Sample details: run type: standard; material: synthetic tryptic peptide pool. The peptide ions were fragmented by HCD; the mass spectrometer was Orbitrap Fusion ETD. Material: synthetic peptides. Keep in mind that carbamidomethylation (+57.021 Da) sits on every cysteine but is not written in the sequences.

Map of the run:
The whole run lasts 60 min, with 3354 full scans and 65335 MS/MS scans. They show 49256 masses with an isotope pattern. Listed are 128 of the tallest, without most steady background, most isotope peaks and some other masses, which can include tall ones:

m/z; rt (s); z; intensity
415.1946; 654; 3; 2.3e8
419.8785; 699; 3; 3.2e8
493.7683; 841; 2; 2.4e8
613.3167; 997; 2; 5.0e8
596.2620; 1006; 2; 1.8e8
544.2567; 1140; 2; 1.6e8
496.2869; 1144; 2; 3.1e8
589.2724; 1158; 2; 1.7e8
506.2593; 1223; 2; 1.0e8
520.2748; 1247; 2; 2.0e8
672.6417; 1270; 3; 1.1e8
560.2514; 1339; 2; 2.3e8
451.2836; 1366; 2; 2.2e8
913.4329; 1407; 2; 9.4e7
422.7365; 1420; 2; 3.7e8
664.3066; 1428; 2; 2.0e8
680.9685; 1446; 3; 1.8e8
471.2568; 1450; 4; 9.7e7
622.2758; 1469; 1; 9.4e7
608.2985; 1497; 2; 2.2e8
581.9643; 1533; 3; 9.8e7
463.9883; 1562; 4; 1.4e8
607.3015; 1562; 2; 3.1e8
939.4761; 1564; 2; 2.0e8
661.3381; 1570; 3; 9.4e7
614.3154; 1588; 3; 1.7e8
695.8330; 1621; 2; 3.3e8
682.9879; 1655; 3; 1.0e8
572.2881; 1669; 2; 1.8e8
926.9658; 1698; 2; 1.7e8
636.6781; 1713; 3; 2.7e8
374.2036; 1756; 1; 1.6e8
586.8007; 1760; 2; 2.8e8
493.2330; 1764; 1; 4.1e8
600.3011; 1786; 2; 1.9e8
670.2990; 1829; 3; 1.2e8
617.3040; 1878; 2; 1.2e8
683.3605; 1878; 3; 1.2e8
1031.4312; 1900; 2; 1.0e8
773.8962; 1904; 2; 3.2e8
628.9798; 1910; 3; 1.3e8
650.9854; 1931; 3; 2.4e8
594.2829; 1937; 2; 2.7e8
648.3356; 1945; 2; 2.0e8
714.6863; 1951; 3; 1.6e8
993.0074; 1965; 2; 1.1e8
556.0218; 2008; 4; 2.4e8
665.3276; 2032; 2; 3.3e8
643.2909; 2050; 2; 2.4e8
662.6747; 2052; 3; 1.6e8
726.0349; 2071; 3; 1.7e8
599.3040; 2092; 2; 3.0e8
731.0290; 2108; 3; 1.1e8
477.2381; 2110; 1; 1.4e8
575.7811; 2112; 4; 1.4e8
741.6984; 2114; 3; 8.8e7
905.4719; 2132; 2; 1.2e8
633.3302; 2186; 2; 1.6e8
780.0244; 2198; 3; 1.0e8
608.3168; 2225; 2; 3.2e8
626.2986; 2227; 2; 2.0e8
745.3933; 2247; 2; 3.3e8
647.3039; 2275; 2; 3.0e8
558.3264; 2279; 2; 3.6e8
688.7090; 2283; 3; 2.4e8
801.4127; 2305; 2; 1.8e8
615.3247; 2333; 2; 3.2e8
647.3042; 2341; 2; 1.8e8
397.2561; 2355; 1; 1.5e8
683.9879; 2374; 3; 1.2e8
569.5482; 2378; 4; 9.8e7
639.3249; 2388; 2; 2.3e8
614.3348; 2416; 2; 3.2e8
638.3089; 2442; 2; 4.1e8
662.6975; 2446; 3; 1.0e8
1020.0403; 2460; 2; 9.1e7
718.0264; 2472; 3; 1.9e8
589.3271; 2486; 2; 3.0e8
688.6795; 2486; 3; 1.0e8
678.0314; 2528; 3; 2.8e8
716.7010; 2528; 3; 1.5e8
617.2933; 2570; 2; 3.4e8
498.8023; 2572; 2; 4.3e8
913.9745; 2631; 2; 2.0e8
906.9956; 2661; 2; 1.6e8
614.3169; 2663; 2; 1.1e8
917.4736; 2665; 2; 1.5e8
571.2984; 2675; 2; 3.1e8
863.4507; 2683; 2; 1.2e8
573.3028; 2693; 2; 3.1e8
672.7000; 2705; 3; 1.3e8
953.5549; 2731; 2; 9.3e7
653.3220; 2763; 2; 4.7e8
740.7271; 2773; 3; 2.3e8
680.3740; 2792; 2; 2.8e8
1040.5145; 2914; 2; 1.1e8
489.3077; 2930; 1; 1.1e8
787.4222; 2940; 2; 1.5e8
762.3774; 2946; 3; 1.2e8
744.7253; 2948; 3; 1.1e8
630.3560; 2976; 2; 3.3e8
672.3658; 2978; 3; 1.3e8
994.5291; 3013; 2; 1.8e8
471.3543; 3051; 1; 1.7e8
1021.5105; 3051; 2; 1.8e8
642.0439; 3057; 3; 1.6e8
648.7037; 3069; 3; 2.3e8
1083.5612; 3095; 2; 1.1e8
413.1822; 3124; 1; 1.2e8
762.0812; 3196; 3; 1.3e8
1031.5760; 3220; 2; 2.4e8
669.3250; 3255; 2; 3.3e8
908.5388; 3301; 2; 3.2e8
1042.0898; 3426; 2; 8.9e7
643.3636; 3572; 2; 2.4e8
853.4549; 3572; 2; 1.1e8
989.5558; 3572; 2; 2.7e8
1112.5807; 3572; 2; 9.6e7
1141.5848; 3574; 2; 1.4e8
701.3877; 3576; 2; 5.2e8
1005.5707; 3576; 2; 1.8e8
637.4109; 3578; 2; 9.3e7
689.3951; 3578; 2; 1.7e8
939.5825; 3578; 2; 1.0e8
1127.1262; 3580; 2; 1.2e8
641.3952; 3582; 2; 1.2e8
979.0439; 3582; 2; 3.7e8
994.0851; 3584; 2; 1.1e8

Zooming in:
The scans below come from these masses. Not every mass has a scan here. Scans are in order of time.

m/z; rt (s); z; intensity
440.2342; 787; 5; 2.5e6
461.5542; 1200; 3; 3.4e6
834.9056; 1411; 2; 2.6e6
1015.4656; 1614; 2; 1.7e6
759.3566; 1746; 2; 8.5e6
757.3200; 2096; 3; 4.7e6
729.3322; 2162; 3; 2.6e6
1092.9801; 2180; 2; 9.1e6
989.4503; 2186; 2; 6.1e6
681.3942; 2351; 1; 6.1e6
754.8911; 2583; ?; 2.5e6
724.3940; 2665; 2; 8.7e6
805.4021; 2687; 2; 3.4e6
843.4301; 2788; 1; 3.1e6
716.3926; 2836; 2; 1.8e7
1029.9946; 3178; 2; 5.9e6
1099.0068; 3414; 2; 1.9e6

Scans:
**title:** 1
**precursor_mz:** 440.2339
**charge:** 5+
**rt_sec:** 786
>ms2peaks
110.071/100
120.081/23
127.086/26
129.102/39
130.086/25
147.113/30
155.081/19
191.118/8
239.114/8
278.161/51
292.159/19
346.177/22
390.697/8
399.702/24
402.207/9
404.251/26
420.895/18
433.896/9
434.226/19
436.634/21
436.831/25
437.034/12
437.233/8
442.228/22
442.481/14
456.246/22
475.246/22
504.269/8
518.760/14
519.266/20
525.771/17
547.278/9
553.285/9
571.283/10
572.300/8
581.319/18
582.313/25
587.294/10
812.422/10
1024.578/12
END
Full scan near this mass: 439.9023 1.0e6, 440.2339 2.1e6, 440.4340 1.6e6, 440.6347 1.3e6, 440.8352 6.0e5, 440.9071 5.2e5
What each peak is:
110.071	Imm-H
120.081	Imm-F
129.102	y1-H2O
130.086	y1-NH3
147.113	y1
191.118	a2
239.114	internal TH
292.159	b5^2
346.177	y9^3
390.697	b7-H2O^2
399.702	b7^2
404.251	y4
436.634	precursor-H2O^5
436.831	precursor-NH3^5
437.034	precursor-NH3^5+i
437.233	precursor-NH3^5+2i
456.246	b8^2
504.269	b9-NH3^2
518.760	y9^2
519.266	b13^3
581.319	b10^2
587.294	y10^2
1024.578	b9
Best match: AFRAHSQLIHHQETHSGLK (probable)

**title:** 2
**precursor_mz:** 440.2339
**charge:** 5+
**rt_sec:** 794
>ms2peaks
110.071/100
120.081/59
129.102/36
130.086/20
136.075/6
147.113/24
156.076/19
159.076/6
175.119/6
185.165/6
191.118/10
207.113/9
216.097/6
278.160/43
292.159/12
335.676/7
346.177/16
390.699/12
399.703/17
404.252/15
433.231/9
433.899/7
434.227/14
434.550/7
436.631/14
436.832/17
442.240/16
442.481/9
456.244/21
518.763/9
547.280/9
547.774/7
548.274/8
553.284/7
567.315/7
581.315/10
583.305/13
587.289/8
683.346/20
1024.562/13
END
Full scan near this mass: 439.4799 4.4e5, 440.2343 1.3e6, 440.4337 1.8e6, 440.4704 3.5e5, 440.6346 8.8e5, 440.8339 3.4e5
The same precursor as scan 1 and at about the same time. Recurring here: that scan's b8^2, b9, b10^2, y1, y4, y9^2, y9^3 and y10^2.
What each peak is:
110.071	Imm-H
120.081	Imm-F
129.102	y1-H2O
130.086	y1-NH3
147.113	y1
191.118	a2
216.097	internal SQ
292.159	b5^2
335.676	b6^2
346.177	y9^3
390.699	b7-H2O^2
399.703	b7^2
404.252	y4
436.631	precursor-H2O^5
436.832	precursor-NH3^5
456.244	b8^2
518.763	y9^2
581.315	b10^2
583.305	b5
587.289	y10^2
1024.562	b9
Best match: AFRAHSQLIHHQETHSGLK (probable)

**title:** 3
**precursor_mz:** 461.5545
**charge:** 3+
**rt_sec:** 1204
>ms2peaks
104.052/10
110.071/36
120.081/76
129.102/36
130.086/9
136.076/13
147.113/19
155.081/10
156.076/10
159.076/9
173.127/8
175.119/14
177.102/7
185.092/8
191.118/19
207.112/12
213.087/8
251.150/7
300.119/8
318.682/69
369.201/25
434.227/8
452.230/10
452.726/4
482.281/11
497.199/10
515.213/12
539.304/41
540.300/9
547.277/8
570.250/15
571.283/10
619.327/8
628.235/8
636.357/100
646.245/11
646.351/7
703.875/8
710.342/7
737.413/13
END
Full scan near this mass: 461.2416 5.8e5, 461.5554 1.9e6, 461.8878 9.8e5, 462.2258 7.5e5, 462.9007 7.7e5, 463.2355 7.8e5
What each peak is:
104.052	Imm-M
110.071	Imm-H
155.081	internal PG
159.076	internal SA
175.119	y1
185.092	a2
213.087	b2
300.119	b3
318.682	y6^2
369.201	y3
482.281	y4
497.199	b6-H2O
515.213	b6
539.304	y5
540.300	y5+i
619.327	y6-NH3
628.235	b7-H2O
636.357	y6
646.245	b7
737.413	y7
Best match: PDSASGMTPGLGHR (confident)

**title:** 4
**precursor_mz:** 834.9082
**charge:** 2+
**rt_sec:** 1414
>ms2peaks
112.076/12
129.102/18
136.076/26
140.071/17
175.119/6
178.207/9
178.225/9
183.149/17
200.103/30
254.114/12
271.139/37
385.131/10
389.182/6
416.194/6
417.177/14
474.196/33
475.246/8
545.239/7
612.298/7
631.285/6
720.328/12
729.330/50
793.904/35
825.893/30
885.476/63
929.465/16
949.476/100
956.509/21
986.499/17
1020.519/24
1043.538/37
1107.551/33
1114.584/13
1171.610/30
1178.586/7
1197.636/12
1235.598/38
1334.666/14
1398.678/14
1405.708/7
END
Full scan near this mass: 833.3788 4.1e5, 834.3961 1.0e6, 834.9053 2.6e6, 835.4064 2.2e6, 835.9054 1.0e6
What each peak is:
136.076	Imm-Y
175.119	y1
200.103	b2
254.114	b3-NH3
271.139	b3
416.194	b4-H2O
417.177	b4-NH3
474.196	b5-NH3
475.246	y9^2
545.239	b6-NH3
631.285	b7-H2O
720.328	b8
825.893	precursor-H2O^2
885.476	y9-CH4SO
949.476	y9
956.509	y10-CH4SO
1020.519	y10
1043.538	y11-CH4SO
1107.551	y11
1114.584	y12-CH4SO
1171.610	y13-CH4SO
1178.586	y12
1235.598	y13
1334.666	y14-CH4SO
1398.678	y14
1405.708	y15-CH4SO
Best match: QAAYGASAPSM[Oxidation]TSAALR (confident)

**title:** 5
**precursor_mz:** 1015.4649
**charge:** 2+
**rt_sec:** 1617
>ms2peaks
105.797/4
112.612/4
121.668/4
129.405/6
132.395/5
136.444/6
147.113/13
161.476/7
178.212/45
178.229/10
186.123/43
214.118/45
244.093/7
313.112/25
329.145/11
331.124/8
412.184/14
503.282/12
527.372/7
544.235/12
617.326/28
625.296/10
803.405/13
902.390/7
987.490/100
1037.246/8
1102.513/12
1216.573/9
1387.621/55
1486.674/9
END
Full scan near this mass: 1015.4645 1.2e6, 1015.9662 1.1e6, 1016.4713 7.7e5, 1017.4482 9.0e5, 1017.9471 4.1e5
What each peak is:
147.113	y1
186.123	a2
214.118	b2
244.093	internal DQ
313.112	internal DQS-H2O
329.145	b3
331.124	internal DQS
503.282	y4
544.235	b5
617.326	y5
625.296	b6-H2O
803.405	y6
987.490	y8
1102.513	y9
1387.621	y12
Best match: NVDQSVGNNDPSWNQEVK (confident)

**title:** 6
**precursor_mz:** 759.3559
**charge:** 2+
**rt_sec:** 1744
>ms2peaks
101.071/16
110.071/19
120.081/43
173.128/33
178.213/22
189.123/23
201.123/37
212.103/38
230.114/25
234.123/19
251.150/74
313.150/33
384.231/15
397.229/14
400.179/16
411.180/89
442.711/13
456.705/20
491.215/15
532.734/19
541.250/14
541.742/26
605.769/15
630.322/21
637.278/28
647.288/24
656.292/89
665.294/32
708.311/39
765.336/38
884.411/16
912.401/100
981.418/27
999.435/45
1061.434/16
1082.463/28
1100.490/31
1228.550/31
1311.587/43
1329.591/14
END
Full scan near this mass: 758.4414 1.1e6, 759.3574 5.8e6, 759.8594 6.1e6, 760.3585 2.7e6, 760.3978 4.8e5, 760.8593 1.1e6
What each peak is:
101.071	Imm-Q
110.071	Imm-H
120.081	Imm-F
173.128	internal TV-CO
189.123	y2
201.123	internal TV
212.103	internal TQ-H2O
230.114	internal TQ
251.150	b2
411.180	b3
456.705	b8^2
491.215	b9-H2O^2
541.742	b10-H2O^2
605.769	b11-H2O^2
637.278	b5
656.292	b12-H2O^2
665.294	b12^2
708.311	b6
765.336	b7
884.411	a8
912.401	b8
981.418	b9-H2O
999.435	b9
1082.463	b10-H2O
1100.490	b10
1228.550	b11
1311.587	b12-H2O
1329.591	b12
Best match: LHCPEAGFSTQTVA (confident)

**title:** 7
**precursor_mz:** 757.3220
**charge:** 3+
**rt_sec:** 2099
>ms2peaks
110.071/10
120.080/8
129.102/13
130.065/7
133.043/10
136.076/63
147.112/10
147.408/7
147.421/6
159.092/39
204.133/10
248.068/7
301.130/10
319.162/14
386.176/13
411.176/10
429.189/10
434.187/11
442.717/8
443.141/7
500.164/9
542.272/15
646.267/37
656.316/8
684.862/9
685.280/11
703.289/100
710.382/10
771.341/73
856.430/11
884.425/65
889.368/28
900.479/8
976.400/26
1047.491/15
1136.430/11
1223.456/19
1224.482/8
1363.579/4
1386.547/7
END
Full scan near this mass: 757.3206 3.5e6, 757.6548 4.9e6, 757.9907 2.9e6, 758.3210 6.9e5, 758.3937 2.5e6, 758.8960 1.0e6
What each peak is:
110.071	Imm-H
129.102	y1-H2O
133.043	Imm-C(cam)
136.076	Imm-Y
147.112	y1
159.092	Imm-W
204.133	y2
248.068	internal SC
301.130	b2
319.162	y3
386.176	b6^2
411.176	b3-H2O
429.189	b3
434.187	y4
442.717	b7^2
443.141	internal PDDD
500.164	internal PDDDG
542.272	b4
646.267	y6
656.316	b5
685.280	y7-H2O
703.289	y7
771.341	b6
856.430	a7
884.425	b7
889.368	y8
976.400	y9
1047.491	b8
1136.430	y10
1223.456	y11
1363.579	b11-H2O
Best match: HYQINDIYSCSWGPDDDGK (confident)

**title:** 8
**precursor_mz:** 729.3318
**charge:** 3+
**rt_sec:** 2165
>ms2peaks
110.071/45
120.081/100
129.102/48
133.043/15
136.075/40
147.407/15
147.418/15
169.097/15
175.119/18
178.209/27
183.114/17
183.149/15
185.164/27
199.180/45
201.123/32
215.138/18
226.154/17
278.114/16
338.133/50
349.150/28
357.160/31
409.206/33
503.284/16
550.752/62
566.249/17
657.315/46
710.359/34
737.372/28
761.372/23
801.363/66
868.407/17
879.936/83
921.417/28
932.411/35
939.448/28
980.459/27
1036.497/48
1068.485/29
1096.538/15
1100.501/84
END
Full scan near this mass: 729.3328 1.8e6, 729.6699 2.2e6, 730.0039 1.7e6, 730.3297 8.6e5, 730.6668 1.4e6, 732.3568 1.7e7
What each peak is:
110.071	Imm-H
120.081	Imm-F
133.043	Imm-C(cam)
169.097	internal PA
175.119	y1
338.133	b3-NH3
357.160	internal PVC
550.752	y10^2
566.249	b5-NH3
657.315	y5
737.372	y7-CH4SO
761.372	b7-H2O
801.363	y7
868.407	y8-CH4SO
921.417	b8-H2O
932.411	y8
939.448	y9-CH4SO
1036.497	y10-CH4SO
1068.485	b9-H2O
1100.501	y10
Best match: QPEVEPVCFPAMGSPTM[Oxidation]HR (probable)

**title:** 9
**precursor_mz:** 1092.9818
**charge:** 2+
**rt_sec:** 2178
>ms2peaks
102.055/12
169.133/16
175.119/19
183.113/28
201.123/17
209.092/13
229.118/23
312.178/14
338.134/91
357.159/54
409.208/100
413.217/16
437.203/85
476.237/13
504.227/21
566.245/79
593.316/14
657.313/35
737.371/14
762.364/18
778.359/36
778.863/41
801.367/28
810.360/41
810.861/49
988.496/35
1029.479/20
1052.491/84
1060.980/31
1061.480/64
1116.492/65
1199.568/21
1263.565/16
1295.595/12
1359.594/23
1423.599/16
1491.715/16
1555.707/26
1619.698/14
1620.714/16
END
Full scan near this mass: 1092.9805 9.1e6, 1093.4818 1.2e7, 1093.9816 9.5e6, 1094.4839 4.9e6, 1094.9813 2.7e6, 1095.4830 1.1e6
Compared with scan 8, this peptide measures about 1.02 Da lighter. The peaks in common include scan 8's y1, y5 and y7.
What each peak is:
102.055	Imm-E
175.119	y1
209.092	b2
312.178	y2
338.134	b3
357.159	internal PVC
409.208	a4
437.203	b4
504.227	internal PVCF
566.245	b5
593.316	y5-CH4SO
657.313	y5
737.371	y7-CH4SO
762.364	b7
778.359	y14-CH4SO^2
778.863	y14-CH4SO^2+i
801.367	y7
810.360	y14^2
810.861	y14^2+i
1052.491	y10-CH4SO
1060.980	precursor-CH4SO^2
1061.480	precursor-CH4SO^2+i
1116.492	y10
1199.568	y11-CH4SO
1263.565	y11
1359.594	y12-CH4SO
1423.599	y12
1555.707	y14-CH4SO
1619.698	y14
1620.714	y14+i
Best match: [Gln->pyro-Glu]-QPEVEPVCFPAM[Oxidation]GSPTM[Oxidation]HR (confident)

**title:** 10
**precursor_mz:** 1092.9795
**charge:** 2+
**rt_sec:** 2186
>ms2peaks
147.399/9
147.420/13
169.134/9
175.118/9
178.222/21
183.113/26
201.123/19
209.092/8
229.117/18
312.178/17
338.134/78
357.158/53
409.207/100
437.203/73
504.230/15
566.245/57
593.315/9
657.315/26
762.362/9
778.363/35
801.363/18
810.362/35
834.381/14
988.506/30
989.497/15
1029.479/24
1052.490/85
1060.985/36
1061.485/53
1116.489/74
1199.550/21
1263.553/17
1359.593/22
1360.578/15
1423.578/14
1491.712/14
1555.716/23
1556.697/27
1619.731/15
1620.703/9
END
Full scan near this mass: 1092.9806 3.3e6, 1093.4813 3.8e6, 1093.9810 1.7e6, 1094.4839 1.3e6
Same precursor as scan 9 and at about the same time. The peaks in common include scan 9's y2, y5, y7, y10, y11, y12, y14 and y14^2.
What each peak is:
175.118	y1
209.092	b2
312.178	y2
338.134	b3
357.158	internal PVC
409.207	a4
437.203	b4
504.230	internal PVCF
566.245	b5
593.315	y5-CH4SO
657.315	y5
762.362	b7
778.363	y14-CH4SO^2
801.363	y7
810.362	y14^2
1052.490	y10-CH4SO
1060.985	precursor-CH4SO^2
1061.485	precursor-CH4SO^2+i
1116.489	y10
1199.550	y11-CH4SO
1263.553	y11
1359.593	y12-CH4SO
1360.578	y12-CH4SO+i
1423.578	y12
1555.716	y14-CH4SO
1556.697	y14-CH4SO+i
1619.731	y14
Best match: [Gln->pyro-Glu]-QPEVEPVCFPAM[Oxidation]GSPTM[Oxidation]HR (confident)

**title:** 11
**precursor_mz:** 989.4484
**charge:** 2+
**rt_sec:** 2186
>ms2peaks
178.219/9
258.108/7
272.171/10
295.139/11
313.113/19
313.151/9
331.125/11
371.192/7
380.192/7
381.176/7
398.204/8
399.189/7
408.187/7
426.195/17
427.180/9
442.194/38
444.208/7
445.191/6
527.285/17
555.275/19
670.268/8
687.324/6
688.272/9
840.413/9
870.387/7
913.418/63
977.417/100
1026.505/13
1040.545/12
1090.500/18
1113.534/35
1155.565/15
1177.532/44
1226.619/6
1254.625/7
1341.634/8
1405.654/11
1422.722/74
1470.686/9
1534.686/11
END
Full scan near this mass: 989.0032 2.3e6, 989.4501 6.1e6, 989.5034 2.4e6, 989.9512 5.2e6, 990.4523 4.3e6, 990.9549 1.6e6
What each peak is:
272.171	y2
313.113	b3-H2O
331.125	b3
426.195	b4-H2O
427.180	b4-NH3
444.208	b4
445.191	internal SIED
527.285	y5-CH4SO
670.268	b6-H2O
687.324	y6-CH4SO
688.272	b6
870.387	b8-H2O
913.418	y8-CH4SO
977.417	y8
1026.505	y9-CH4SO
1090.500	y9
1113.534	y10-CH4SO
1177.532	y10
1226.619	y11-CH4SO
1341.634	y12-CH4SO
1405.654	y12
1470.686	y13-CH4SO
1534.686	y13
Best match: ENSIEDISLPECTAM[Oxidation]PR (confident)

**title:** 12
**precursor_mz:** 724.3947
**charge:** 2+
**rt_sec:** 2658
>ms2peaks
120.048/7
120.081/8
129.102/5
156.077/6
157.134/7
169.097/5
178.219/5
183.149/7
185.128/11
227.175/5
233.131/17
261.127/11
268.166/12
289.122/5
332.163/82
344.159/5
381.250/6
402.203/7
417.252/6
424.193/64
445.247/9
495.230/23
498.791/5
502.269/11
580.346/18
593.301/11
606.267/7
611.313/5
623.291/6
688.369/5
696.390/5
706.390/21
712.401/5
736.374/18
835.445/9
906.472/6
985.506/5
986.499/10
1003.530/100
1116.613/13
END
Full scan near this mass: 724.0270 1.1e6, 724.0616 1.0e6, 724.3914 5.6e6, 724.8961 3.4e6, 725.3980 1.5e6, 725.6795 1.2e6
What each peak is:
156.077	y1
157.134	a2
169.097	internal PA
185.128	b2
233.131	internal LM[Oxidation]-CO
261.127	internal LM[Oxidation]
268.166	b3-CH4SO
332.163	b3
381.250	b4-CH4SO
417.252	a4
424.193	y4
445.247	b4
495.230	y5
502.269	y10^2
580.346	internal PAVLQA
606.267	y6-NH3
623.291	y6
712.401	b7
736.374	y7
835.445	y8
906.472	y9
986.499	y10-NH3
1003.530	y10
1116.613	y11
Best match: ALM[Oxidation]LPAVLQAPGNH (probable)

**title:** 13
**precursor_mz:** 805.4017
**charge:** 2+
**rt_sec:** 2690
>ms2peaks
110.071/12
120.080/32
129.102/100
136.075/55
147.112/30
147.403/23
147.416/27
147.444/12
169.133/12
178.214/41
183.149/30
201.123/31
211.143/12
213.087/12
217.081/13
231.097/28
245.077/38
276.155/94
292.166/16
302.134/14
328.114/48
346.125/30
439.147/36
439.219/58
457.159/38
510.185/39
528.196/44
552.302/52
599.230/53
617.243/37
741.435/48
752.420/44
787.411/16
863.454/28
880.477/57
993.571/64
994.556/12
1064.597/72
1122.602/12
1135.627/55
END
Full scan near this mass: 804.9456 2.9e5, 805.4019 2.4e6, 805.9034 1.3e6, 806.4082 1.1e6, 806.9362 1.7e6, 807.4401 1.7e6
What each peak is:
136.075	Imm-Y
201.123	internal SI
213.087	internal TE-H2O
217.081	a2
231.097	internal TE
245.077	b2
276.155	y2
292.166	internal YK
302.134	internal TEA
328.114	b3-H2O
346.125	b3
439.219	y3
457.159	b4-H2O
528.196	b5-H2O
552.302	y4
599.230	b6-H2O
617.243	b6
752.420	y6
863.454	y7-NH3
880.477	y7
993.571	y8
1064.597	y9
1135.627	y10
Best match: EDTEAAIQSILYKE (confident)

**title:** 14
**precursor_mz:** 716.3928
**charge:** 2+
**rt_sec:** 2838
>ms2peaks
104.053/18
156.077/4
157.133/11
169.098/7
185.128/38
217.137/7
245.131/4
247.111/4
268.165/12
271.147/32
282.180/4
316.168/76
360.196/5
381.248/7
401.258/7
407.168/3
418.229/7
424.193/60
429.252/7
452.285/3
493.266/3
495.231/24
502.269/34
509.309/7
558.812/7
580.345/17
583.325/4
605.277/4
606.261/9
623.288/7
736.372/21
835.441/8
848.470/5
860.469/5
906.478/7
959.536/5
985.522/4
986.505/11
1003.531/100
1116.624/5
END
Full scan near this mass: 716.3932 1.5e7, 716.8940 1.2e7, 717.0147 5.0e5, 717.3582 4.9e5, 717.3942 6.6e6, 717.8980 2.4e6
Against scan 12, this peptide measures about 16.00 Da lighter. Shared peaks include that scan's y5, y6, y7, y8, y9, y10, y10^2 and y11. Moved by the same mass: that scan's b3 to 316.168, b4 to 429.252.
What each peak is:
104.053	Imm-M
156.077	y1
157.133	a2
169.098	internal PA
185.128	b2
217.137	internal LM-CO
245.131	internal LM
268.165	internal PAV
282.180	internal LPA
316.168	b3
381.248	internal LPAV
401.258	a4
407.168	y4-NH3
424.193	y4
429.252	b4
495.231	y5
502.269	y10^2
509.309	internal PAVLQ
558.812	y11^2
580.345	internal PAVLQA
606.261	y6-NH3
623.288	y6
736.372	y7
835.441	y8
906.478	y9
986.505	y10-NH3
1003.531	y10
1116.624	y11
Best match: ALMLPAVLQAPGNH (confident)

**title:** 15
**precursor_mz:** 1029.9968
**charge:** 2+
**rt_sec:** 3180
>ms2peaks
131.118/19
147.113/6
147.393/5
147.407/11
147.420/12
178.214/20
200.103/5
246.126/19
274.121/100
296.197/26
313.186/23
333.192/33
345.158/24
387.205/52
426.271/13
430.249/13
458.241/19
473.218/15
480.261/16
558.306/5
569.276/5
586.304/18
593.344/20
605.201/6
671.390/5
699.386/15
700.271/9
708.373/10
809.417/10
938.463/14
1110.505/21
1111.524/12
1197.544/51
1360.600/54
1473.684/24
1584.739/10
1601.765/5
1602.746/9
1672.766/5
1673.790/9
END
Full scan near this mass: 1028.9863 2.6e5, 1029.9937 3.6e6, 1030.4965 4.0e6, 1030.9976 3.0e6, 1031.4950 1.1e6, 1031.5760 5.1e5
What each peak is:
147.113	y1
200.103	internal AQ
246.126	a2
274.121	b2
313.186	internal LAQ
333.192	y2
345.158	internal CLA
387.205	b3
426.271	internal LAQL
430.249	a4
458.241	b4
473.218	internal CLAQ
480.261	y3
558.306	a5
569.276	b5-NH3
586.304	b5
593.344	y4
671.390	a6
699.386	b6
708.373	y5
809.417	y6
938.463	y7
1110.505	y9
1111.524	y9+i
1197.544	y10
1360.600	y11
1473.684	y12
1584.739	y13-NH3
1601.765	y13
1672.766	y14
1673.790	y14+i
Best match: LCLAQLYSGDETDLFWK (confident)

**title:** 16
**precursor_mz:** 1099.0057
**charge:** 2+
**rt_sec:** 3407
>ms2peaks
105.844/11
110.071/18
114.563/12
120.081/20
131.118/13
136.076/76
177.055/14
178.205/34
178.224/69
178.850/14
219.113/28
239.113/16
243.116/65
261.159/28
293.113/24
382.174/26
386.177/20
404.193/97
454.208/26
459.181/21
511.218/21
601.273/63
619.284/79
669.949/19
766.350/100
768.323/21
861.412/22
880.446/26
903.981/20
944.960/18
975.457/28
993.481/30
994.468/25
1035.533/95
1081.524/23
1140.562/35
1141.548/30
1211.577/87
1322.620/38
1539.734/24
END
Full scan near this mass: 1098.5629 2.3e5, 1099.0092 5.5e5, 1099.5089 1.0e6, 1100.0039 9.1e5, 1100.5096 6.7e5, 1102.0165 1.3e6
What each peak is:
110.071	Imm-H
120.081	Imm-F
136.076	Imm-Y
219.113	b2
239.113	internal HT
261.159	internal IF
293.113	internal YE
382.174	b3
386.177	y3-H2O
404.193	y3
454.208	internal SQHT
511.218	b4
601.273	y5-H2O
619.284	y5
766.350	y6
861.412	y7-H2O
975.457	y8-H2O
993.481	y8
994.468	y8+i
1140.562	y9
1141.548	y9+i
1211.577	y10
1322.620	y11-NH3
1539.734	y13
Best match: AFYEM[Oxidation]SLQAFNIFSQHTF (confident)

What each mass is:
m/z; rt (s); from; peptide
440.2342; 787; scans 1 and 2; AFRAHSQLIHHQETHSGLK
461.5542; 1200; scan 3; PDSASGMTPGLGHR
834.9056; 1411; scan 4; QAAYGASAPSM[Oxidation]TSAALR
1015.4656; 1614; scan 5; NVDQSVGNNDPSWNQEVK
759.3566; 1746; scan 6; LHCPEAGFSTQTVA
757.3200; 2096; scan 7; HYQINDIYSCSWGPDDDGK
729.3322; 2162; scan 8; QPEVEPVCFPAMGSPTM[Oxidation]HR
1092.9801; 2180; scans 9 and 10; [Gln->pyro-Glu]-QPEVEPVCFPAM[Oxidation]GSPTM[Oxidation]HR
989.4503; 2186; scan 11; ENSIEDISLPECTAM[Oxidation]PR
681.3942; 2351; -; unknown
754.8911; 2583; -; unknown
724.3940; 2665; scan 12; ALM[Oxidation]LPAVLQAPGNH
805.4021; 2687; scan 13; EDTEAAIQSILYKE
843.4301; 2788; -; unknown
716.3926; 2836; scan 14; ALMLPAVLQAPGNH
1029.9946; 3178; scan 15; LCLAQLYSGDETDLFWK
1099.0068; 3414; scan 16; AFYEM[Oxidation]SLQAFNIFSQHTF